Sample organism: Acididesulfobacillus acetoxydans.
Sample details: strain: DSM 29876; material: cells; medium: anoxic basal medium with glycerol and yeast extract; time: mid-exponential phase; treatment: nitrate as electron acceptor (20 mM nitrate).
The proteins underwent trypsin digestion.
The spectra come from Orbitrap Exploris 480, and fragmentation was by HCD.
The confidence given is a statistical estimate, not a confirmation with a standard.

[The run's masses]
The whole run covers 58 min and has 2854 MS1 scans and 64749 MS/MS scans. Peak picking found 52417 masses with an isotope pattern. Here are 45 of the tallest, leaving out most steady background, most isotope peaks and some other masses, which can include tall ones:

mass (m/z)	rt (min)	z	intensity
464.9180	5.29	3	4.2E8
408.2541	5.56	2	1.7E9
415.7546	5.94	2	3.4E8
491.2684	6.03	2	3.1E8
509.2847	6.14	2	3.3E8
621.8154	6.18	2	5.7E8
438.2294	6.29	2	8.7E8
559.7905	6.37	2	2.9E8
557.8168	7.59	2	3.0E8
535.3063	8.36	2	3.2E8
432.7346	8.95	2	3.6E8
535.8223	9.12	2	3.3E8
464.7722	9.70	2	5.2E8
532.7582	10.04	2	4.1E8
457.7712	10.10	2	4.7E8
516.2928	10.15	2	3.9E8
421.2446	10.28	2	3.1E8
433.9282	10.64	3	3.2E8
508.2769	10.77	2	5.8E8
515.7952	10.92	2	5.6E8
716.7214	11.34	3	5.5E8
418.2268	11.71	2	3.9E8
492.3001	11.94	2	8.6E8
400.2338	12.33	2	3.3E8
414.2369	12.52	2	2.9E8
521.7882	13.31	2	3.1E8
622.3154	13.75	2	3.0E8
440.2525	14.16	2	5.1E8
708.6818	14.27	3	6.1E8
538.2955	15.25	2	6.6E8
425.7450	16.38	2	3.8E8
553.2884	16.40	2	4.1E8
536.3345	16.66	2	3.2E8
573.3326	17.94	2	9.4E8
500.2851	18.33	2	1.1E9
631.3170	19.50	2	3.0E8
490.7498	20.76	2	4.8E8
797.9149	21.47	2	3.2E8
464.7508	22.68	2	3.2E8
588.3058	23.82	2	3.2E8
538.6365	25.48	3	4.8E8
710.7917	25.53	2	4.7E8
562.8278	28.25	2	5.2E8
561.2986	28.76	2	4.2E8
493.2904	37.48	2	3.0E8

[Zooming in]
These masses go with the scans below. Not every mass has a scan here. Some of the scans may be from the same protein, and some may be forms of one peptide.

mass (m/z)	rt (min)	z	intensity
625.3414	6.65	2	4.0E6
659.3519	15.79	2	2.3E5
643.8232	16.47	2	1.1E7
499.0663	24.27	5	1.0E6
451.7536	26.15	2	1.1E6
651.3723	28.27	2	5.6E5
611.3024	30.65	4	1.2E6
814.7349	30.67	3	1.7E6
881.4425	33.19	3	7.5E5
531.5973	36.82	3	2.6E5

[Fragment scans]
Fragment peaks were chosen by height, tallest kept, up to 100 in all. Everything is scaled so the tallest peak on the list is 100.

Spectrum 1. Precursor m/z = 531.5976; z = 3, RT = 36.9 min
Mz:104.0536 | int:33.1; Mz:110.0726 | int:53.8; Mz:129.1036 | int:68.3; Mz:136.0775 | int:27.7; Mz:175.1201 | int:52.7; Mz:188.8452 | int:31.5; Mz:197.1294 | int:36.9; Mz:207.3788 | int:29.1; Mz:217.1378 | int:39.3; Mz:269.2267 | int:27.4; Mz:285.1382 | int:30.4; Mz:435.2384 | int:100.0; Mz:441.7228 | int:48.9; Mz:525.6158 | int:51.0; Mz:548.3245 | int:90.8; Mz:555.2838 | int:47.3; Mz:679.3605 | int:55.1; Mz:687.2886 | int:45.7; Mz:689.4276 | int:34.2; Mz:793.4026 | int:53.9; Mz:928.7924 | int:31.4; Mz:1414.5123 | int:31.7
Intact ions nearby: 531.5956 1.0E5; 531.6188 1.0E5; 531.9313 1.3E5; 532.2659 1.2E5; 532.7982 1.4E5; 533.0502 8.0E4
Potential peptides:
1) FHTDWLNMIYPR (99%)
Assigned peaks:
104.0536,imm. M
110.0726,imm. H
136.0775,imm. Y
175.1201,y1
285.1382,b2
435.2384,y3
548.3245,y4
679.3605,y5
687.2886,b5
793.4026,y6

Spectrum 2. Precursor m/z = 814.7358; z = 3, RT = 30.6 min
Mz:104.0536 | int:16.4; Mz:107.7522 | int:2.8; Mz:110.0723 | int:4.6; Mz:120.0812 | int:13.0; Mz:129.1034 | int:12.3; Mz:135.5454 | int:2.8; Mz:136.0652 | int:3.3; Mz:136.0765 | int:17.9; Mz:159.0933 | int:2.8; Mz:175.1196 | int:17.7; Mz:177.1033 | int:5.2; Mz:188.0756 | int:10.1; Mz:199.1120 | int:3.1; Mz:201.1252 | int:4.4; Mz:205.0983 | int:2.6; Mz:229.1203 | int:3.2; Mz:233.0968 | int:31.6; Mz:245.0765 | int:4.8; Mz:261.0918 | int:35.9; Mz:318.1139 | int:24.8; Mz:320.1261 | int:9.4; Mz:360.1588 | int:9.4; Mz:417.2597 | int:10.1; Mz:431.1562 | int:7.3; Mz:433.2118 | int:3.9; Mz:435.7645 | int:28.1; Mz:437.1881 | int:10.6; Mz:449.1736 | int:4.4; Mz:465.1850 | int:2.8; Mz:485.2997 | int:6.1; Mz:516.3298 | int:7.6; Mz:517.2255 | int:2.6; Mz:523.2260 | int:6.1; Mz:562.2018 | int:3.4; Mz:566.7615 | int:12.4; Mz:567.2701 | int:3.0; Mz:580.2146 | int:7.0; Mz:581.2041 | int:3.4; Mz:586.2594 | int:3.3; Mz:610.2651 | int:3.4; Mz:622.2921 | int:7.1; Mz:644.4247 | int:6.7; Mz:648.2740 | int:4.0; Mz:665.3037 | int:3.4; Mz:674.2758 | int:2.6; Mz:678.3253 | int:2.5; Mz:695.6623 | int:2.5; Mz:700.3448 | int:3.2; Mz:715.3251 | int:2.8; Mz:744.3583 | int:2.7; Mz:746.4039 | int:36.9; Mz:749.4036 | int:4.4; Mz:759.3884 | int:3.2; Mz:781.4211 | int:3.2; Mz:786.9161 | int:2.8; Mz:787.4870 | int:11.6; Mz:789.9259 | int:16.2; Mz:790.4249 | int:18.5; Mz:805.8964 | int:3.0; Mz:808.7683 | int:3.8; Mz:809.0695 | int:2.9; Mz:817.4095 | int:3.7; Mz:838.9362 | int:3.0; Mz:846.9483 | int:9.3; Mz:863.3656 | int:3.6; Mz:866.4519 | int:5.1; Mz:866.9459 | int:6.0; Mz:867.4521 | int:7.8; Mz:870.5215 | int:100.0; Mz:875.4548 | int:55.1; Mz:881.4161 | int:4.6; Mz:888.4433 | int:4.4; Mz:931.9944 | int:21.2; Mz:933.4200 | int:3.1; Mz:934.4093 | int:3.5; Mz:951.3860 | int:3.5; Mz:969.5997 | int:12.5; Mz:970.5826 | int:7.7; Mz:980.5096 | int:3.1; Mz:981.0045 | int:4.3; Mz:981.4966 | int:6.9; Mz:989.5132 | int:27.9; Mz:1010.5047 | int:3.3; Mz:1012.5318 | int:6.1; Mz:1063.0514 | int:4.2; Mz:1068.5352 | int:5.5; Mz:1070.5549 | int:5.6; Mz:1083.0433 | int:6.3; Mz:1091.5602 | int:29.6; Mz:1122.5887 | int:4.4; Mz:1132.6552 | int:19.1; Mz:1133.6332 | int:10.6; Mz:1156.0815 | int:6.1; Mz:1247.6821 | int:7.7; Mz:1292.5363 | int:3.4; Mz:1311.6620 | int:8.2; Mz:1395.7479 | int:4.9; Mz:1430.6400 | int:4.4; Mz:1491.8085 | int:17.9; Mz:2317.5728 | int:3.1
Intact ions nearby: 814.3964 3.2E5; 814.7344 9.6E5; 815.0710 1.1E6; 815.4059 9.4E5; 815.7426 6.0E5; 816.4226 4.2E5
Potential peptides:
1) MEGFDLGNSPFDYVPEKVGGKR (99%)
Assigned peaks:
104.0536,imm. M
120.0812,imm. F
136.0765,imm. Y
175.1196,y1
177.1033,int GF-CO
201.1252,int DL-CO
205.0983,int GF
229.1203,int DL
233.0968,a2
261.0918,b2
318.1139,b3
320.1261,int GFD
360.1588,int PFD
417.2597,y4
433.2118,int GFDL
435.7645,y8^2+
437.1881,a4
465.1850,b4
485.2997,y9^2+
516.3298,y5
523.2260,int PFDY
562.2018,b5-H2O
580.2146,b5
622.2921,int PFDYV
644.4247,y6
746.4039,y13^2+
789.9259,y14^2+
790.4249,y14^2+ iso1
809.0695,precursor-NH3^3+
846.9483,y15^2+
866.4519,y16-H2O^2+
866.9459,y16-NH3^2+
867.4521,y16-NH3^2+ iso1
870.5215,y8
875.4548,y16^2+
931.9944,y17^2+
951.3860,b9
969.5997,y9
980.5096,y18-H2O^2+
981.0045,y18-NH3^2+
989.5132,y18^2+
1063.0514,y19^2+
1083.0433,y20-NH3^2+
1091.5602,y20^2+
1132.6552,y10
1156.0815,y21^2+
1247.6821,y11
1292.5363,b12-H2O
1491.8085,y13

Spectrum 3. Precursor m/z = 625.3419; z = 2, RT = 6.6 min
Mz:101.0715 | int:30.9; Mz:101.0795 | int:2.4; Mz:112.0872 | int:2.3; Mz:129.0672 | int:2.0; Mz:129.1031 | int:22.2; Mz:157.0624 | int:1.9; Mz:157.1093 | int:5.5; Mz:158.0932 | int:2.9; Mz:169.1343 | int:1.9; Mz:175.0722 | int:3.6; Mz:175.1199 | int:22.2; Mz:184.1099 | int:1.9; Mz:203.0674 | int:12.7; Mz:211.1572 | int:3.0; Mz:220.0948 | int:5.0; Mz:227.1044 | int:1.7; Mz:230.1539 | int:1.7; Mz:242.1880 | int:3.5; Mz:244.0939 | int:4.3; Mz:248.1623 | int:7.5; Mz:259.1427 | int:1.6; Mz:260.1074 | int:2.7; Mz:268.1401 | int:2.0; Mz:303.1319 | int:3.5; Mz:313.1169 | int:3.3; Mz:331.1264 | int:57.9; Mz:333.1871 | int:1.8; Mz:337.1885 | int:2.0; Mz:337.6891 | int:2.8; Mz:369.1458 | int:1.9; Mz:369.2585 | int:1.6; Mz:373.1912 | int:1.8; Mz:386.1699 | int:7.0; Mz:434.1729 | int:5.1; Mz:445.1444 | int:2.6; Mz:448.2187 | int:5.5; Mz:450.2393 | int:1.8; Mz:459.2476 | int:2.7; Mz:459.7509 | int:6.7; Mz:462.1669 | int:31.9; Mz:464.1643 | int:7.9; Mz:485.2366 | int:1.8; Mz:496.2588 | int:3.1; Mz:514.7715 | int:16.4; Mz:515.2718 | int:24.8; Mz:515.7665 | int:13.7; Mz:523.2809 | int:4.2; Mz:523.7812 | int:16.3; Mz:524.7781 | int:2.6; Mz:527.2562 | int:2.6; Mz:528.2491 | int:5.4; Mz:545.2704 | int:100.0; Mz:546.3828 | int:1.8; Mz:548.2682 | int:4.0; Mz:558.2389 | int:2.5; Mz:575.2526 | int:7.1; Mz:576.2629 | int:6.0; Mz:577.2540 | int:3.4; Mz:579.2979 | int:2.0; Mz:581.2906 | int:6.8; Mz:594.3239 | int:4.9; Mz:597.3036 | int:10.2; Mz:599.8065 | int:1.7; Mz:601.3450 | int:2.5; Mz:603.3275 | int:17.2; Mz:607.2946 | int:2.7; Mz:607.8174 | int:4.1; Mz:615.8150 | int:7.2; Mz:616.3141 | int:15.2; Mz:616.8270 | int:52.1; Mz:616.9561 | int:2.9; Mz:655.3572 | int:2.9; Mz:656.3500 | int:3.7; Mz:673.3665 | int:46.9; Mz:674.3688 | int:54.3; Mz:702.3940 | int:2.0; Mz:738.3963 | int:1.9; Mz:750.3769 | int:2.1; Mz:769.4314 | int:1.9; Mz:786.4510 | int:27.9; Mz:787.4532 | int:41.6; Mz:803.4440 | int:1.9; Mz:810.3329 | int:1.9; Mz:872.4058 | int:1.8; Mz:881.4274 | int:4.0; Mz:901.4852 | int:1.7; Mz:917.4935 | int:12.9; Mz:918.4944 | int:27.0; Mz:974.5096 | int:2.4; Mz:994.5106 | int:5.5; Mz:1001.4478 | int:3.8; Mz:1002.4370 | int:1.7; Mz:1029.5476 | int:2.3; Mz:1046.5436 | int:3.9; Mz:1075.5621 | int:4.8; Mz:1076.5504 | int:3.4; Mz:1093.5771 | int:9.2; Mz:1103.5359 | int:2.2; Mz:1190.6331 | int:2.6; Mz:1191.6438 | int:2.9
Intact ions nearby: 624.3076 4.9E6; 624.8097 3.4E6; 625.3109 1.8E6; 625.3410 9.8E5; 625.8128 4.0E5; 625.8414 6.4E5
Potential peptides:
1) RVIMTTTNGTR (99%)
Assigned peaks:
112.0872,imm. R-NH3
157.1093,y1-H2O
158.0932,y1-NH3
175.1199,y1
259.1427,y2-NH3
333.1871,y3
369.2585,b3
450.2393,b8-H2O^2+
459.2476,b8^2+
548.2682,y5
601.3450,b5
616.8270,precursor-NH3^2+
702.3940,b6
750.3769,y7
803.4440,b7
881.4274,y8
917.4935,b8
974.5096,b9
994.5106,y9
1075.5621,b10
1076.5504,y10-NH3
1093.5771,y10
Another precursor seems to contribute: SDQMIKPGSER/2 at m/z 624.31, with b2 203.0674, b3 331.1264, y4 448.2187, b4 462.1669, y5 545.2704, b5 575.2526, y6 673.3665, y7 786.4510

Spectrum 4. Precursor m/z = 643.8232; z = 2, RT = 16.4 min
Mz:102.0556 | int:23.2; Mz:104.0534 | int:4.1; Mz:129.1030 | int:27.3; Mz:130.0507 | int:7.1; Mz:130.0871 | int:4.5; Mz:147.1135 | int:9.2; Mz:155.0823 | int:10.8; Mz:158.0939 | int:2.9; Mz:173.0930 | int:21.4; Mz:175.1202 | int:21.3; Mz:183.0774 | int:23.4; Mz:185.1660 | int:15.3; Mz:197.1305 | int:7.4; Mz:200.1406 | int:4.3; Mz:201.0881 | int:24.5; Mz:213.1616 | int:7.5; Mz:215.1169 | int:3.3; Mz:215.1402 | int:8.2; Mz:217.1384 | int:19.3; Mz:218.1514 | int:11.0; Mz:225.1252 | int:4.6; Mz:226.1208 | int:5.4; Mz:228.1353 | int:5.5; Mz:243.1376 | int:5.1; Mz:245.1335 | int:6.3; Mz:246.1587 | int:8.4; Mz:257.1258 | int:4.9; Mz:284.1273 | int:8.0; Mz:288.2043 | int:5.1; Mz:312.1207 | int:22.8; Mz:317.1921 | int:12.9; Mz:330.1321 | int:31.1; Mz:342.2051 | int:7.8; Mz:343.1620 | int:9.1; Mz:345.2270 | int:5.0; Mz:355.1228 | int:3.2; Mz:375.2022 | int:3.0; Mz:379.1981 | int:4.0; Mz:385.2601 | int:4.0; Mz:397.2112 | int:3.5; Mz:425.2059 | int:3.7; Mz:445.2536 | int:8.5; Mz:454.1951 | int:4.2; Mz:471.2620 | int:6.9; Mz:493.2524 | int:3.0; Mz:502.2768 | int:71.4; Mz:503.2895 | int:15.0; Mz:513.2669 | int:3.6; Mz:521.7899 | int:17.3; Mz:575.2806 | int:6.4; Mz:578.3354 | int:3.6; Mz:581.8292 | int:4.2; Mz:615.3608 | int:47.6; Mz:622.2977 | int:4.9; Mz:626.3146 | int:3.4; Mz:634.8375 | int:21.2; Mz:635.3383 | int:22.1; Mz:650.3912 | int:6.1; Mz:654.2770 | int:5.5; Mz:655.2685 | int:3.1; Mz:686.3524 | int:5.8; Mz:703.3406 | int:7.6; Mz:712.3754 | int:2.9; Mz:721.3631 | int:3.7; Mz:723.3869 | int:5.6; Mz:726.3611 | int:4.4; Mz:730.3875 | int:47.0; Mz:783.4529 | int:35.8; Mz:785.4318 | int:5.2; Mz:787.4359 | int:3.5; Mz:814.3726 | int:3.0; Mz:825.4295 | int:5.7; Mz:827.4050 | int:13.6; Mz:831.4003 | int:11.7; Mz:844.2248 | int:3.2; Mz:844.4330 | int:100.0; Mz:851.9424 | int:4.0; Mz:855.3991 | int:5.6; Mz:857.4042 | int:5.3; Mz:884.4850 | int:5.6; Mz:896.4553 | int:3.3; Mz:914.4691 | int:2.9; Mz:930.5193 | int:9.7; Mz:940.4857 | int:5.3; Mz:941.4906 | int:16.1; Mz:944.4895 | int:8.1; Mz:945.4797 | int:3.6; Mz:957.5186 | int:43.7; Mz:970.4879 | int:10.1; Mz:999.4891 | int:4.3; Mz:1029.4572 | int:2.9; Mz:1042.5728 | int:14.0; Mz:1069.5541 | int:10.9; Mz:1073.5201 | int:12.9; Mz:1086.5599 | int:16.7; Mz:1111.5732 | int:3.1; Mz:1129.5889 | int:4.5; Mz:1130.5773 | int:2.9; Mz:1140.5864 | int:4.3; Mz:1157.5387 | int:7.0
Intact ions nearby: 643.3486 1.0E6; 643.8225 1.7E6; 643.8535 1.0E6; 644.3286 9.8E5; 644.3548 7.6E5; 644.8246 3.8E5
Potential peptides:
1) EAELNDLGQAAR (99%)
Assigned peaks:
102.0556,a1
158.0939,y1-NH3
173.0930,a2
175.1202,y1
183.0774,b2-H2O
200.1406,int LN-CO
201.0881,b2
215.1402,int EL-CO
225.1252,int EL-H2O
228.1353,int LN
243.1376,int EL
246.1587,y2
257.1258,int GQA
312.1207,b3-H2O
317.1921,y3
330.1321,b3
343.1620,int LND
425.2059,b4-H2O
445.2536,y4
502.2768,y5
615.3608,y6
654.2770,b6-H2O
712.3754,y7-H2O
730.3875,y7
827.4050,y8-NH3
844.4330,y8
940.4857,y9-NH3
957.5186,y9
1086.5599,y10
Another precursor seems to contribute: LVELQQAEAER/2 at m/z 643.35, with b2 213.1616, b3 342.2051, y3 375.2022, y5 575.2806, y6 703.3406, y7 831.4003, y8 944.4895, b10 1111.5732

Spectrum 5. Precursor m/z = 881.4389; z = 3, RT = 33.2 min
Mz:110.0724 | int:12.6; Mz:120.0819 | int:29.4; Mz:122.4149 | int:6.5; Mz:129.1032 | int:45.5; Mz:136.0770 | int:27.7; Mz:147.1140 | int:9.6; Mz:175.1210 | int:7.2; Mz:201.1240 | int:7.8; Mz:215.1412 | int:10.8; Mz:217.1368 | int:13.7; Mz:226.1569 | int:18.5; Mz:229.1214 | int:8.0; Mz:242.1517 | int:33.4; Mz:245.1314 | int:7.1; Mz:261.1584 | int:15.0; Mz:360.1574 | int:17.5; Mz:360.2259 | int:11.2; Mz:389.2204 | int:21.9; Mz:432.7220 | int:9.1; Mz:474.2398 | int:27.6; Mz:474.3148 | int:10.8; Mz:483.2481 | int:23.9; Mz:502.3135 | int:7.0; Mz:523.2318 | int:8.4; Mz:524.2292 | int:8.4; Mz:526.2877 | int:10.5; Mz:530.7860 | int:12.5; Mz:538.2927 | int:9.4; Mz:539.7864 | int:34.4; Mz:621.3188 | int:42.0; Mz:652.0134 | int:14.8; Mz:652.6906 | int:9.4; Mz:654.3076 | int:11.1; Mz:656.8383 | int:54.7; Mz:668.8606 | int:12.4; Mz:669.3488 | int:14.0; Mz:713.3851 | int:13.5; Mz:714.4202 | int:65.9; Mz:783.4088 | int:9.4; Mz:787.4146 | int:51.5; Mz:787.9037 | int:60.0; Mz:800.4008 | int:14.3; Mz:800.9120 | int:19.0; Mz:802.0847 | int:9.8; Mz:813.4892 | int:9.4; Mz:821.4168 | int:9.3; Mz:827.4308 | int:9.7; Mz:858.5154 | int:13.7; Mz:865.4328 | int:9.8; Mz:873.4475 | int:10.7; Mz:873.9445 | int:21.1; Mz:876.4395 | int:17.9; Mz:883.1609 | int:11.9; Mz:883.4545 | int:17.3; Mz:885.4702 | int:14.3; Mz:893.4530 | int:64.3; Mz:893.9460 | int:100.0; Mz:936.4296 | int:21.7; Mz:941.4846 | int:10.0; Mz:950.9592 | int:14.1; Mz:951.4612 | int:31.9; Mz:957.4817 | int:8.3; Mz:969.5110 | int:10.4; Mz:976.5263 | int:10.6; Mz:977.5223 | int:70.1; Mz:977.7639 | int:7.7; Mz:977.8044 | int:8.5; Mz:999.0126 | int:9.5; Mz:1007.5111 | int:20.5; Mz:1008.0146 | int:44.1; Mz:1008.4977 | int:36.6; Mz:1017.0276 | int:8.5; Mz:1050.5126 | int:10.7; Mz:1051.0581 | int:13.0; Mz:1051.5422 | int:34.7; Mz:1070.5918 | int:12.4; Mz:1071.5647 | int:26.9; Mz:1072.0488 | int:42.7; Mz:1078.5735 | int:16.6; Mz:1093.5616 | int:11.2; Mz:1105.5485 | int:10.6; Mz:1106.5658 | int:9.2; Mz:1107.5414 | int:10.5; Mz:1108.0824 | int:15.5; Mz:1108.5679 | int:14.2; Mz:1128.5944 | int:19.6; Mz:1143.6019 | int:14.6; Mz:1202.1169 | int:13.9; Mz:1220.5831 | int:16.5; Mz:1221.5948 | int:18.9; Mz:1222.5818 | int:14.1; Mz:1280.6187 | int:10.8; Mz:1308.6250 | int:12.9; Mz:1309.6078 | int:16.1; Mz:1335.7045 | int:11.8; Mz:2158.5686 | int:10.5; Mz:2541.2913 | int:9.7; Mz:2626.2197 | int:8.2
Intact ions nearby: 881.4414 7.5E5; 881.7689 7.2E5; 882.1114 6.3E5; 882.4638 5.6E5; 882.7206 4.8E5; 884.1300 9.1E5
Potential peptides:
1) SLRMEGFDLGNSPFDYVPEKVGGK (90%)
Assigned peaks:
120.0819,imm. F
129.1032,y1-H2O
136.0770,imm. Y
147.1140,y1
201.1240,b2
261.1584,y3
360.2259,y4
654.3076,b12^2+
714.4202,y7
813.4892,y8
936.4296,b8
1220.5831,b11
1221.5948,y22^2+
1335.7045,y12
Another precursor seems to contribute: GAIFLKIDPDIPSSDREPEQFLR/3 at m/z 881.80, with y1 175.1210, b3 242.1517, b4 389.2204, b8 858.5154, b10 1070.5918

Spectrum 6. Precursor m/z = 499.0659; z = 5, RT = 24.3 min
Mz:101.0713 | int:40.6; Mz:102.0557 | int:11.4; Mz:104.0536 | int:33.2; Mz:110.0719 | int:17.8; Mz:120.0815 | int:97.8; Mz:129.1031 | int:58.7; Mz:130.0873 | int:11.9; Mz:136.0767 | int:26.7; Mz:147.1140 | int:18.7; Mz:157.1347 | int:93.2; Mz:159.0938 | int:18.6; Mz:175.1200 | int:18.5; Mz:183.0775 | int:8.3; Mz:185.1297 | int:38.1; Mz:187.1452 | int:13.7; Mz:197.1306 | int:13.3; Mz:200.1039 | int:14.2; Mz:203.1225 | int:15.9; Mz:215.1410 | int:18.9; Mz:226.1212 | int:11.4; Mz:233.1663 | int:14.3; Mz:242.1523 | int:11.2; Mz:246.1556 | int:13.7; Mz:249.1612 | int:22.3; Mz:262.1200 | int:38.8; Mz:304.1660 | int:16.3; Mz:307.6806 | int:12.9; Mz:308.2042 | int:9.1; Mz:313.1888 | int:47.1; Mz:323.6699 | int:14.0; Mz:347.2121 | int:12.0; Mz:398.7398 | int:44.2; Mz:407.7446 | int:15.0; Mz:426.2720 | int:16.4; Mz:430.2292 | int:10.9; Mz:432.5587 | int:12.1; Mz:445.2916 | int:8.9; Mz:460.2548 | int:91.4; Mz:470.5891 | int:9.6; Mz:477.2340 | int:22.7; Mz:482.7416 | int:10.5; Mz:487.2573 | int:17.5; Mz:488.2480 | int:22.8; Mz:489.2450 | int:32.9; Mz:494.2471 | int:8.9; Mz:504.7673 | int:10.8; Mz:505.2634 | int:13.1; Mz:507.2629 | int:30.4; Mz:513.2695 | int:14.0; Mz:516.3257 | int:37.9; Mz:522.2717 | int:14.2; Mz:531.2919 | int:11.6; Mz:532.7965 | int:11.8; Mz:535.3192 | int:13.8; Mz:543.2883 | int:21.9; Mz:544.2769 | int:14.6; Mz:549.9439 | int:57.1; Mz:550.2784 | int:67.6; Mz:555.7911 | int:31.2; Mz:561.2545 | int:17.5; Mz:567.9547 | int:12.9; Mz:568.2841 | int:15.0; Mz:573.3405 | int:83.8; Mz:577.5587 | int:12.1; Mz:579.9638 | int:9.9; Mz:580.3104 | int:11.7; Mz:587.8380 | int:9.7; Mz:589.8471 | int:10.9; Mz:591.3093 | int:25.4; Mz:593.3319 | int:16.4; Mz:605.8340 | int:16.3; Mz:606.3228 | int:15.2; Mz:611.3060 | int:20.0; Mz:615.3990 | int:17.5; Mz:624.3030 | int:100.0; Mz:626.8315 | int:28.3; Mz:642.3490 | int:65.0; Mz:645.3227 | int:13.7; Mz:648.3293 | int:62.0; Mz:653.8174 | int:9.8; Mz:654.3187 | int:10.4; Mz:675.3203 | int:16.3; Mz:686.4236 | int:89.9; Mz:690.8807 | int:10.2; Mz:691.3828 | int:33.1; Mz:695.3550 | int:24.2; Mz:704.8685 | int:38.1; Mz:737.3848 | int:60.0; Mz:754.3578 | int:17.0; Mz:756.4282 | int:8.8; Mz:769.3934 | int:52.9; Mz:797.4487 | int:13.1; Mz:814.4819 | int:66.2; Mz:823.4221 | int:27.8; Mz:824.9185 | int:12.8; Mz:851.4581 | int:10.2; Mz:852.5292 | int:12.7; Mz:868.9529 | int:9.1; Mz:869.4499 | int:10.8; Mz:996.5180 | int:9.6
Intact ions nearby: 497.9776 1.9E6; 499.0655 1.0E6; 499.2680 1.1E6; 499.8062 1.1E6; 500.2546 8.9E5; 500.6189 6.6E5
Potential peptides:
1) AIDKDVLAQEINAHVVEGREER (99%)
Assigned peaks:
101.0713,imm. Q
102.0557,imm. E
110.0719,imm. H
157.1347,a2
175.1200,y1
185.1297,b2
304.1660,y2
313.1888,int LAQ
323.6699,y5^2+
432.5587,y11^3+
487.2573,y8^2+
513.2695,y13^3+
543.2883,b5
555.7911,y9^2+
591.3093,y10^2+
642.3490,b6
648.3293,y11^2+
691.3828,b13^2+
704.8685,y12^2+
769.3934,y13^2+
824.9185,y14-NH3^2+
868.9529,y15^2+
869.4499,y15^2+ iso1
Another precursor seems to contribute: GGFLFENSK/2 at m/z 499.75, with y1 147.1140, b3 262.1200, y4 477.2340, b5 522.2717, y5 624.3030, y6 737.3848

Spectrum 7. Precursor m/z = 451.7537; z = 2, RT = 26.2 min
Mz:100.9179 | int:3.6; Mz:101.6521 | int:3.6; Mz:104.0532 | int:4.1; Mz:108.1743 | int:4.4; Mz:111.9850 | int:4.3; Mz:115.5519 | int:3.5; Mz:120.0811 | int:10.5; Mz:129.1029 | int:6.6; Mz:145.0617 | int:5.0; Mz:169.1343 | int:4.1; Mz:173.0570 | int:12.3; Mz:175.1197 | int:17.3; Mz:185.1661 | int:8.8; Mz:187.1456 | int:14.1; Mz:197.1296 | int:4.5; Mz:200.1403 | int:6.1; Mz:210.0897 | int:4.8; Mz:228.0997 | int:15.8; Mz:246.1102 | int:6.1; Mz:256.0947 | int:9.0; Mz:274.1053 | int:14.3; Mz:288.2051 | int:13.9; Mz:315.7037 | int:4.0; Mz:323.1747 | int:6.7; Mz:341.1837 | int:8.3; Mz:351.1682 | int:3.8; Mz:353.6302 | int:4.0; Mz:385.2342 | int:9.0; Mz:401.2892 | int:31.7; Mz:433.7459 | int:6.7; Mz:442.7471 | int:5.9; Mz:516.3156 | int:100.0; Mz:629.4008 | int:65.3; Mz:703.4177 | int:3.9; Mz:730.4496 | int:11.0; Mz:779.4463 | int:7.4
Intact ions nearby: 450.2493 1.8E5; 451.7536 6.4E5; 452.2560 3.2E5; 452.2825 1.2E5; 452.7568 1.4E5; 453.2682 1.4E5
Potential peptides:
1) DGTLDLLR (99%)
Assigned peaks:
145.0617,a2
173.0570,b2
175.1197,y1
246.1102,a3
256.0947,b3-H2O
274.1053,b3
288.2051,y2
385.2342,y7-H2O^2+
401.2892,y3
442.7471,precursor-H2O^2+
516.3156,y4
629.4008,y5
730.4496,y6

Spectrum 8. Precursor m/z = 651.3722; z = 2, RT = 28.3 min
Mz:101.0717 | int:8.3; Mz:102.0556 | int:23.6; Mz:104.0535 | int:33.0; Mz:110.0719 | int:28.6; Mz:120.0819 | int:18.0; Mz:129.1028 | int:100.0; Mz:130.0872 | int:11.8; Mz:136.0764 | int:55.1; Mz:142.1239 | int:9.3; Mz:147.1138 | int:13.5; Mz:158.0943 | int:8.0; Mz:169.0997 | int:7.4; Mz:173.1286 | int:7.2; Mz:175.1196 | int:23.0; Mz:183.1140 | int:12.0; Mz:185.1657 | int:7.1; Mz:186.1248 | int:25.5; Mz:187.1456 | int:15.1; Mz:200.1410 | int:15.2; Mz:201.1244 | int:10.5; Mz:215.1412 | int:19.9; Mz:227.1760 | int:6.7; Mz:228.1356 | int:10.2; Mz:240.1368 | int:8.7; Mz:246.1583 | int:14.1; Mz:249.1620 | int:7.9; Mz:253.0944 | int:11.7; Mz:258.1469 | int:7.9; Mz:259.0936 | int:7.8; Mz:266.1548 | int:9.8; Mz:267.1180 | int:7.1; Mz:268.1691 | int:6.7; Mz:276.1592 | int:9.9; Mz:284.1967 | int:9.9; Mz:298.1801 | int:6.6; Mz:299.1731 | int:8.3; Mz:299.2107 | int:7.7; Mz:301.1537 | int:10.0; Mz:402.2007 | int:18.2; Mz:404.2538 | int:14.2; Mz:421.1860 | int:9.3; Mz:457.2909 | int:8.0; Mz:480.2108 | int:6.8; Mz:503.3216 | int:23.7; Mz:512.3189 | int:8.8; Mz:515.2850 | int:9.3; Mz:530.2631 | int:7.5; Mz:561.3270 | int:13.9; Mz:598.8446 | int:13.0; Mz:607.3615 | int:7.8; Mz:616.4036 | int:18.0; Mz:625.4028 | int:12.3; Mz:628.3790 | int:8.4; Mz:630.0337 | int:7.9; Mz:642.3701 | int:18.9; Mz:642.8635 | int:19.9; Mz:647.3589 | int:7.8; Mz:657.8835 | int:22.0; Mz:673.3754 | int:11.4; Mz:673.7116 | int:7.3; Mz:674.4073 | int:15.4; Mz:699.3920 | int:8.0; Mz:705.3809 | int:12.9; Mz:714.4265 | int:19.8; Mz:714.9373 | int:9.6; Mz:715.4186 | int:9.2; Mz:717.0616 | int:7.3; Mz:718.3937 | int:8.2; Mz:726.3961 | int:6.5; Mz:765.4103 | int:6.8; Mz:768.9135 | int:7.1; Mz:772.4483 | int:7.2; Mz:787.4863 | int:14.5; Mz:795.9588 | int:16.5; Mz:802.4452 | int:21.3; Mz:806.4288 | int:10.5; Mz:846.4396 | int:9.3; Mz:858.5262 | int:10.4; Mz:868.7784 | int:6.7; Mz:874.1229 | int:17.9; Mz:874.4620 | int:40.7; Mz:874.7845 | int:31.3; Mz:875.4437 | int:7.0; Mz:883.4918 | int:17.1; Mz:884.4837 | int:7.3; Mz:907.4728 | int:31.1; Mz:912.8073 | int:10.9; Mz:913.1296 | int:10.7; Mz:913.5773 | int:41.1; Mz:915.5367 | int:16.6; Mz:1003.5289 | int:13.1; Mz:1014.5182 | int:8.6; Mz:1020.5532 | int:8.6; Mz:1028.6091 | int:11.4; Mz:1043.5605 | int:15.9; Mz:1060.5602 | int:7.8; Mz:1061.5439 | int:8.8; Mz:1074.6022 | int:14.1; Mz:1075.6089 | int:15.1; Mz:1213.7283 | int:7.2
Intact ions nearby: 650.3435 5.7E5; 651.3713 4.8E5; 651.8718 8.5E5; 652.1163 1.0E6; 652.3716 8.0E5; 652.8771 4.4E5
Potential peptides:
1) QVDTALITEIAK (90%)
Assigned peaks:
101.0717,a1
102.0556,imm. E
129.1028,y1-H2O
130.0872,y1-NH3
147.1138,y1
200.1410,a2
201.1244,y2-NH3
228.1356,b2
561.3270,y5
642.3701,precursor-H2O^2+
642.8635,precursor-NH3^2+
674.4073,y6
787.4863,y7
858.5262,y8
1074.6022,y10
1075.6089,y10 iso1
Another precursor seems to contribute: IGKNVLEEMYLTGKDPSLIVKEK/4 at m/z 651.87, with y4 503.3216, b5 512.3189, y5 616.4036, b6 625.4028, b8 883.4918

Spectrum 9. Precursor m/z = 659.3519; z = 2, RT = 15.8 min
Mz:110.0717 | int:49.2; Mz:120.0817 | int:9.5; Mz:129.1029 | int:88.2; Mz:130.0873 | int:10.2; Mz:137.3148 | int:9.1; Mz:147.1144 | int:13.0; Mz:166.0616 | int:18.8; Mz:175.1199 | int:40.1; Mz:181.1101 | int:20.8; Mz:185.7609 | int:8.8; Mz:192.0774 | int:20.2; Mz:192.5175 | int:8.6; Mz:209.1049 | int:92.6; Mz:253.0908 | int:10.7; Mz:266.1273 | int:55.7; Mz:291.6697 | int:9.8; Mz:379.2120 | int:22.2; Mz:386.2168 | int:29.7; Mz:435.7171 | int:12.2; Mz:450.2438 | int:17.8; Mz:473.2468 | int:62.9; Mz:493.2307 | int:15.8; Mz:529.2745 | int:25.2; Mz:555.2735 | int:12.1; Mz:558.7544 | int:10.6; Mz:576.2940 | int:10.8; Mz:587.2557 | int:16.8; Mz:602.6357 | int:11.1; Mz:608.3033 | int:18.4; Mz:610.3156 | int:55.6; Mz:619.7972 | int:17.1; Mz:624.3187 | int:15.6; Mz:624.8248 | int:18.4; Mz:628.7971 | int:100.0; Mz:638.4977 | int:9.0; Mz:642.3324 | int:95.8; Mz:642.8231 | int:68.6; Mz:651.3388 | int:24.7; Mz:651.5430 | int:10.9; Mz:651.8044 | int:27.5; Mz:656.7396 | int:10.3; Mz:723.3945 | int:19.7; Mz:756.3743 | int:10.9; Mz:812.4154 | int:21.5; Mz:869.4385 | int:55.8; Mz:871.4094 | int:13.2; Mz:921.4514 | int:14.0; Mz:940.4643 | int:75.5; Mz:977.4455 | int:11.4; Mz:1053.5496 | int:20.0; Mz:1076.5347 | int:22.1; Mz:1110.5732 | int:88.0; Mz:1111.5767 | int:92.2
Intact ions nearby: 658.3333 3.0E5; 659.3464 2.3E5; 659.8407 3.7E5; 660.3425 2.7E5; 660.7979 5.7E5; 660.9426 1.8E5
Potential peptides: none found
Several fragments fit a peptide of similar m/z: AHGIAGPWPAGER/2 at m/z 659.84, with y1 175.1199, b2 209.1049, b3 266.1273, b4 379.2120, b5 450.2438, y5 529.2745, y9 940.4643, y10 1053.5496, y11 1110.5732

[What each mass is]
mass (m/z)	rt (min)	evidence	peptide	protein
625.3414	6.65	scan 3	RVIMTTTNGTR	comB
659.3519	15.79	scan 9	unknown	-
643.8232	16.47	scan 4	EAELNDLGQAAR	comB
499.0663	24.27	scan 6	AIDKDVLAQEINAHVVEGREER	D21 class N6 adenine-specific DNA methyltransferase signature (A0A8S0XW80)
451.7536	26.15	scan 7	DGTLDLLR	D21 class N6 adenine-specific DNA methyltransferase signature (A0A8S0XW80)
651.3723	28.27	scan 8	QVDTALITEIAK	D21 class N6 adenine-specific DNA methyltransferase signature (A0A8S0XW80)
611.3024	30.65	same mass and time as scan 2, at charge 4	MEGFDLGNSPFDYVPEKVGGKR	comB
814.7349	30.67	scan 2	MEGFDLGNSPFDYVPEKVGGKR	comB
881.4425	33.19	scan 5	SLRMEGFDLGNSPFDYVPEKVGGK	comB
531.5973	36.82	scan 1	FHTDWLNMIYPR	D21 class N6 adenine-specific DNA methyltransferase signature (A0A8S0XW80)

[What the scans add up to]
- Scans 1, 6, 7 and 8: 4 peptides of D21 class N6 adenine-specific DNA methyltransferase signature (DEACI_1510, A0A8S0XW80). These scans cover residues 43-64, 176-187, 350-357 and 582-593 of its 631 residues.
- Scans 2, 3, 4 and 5: 4 peptides of Probable 2-phosphosulfolactate phosphatase (comB, A0A8S0Y060). These scans cover residues 100-134 and 202-213 of its 271 residues.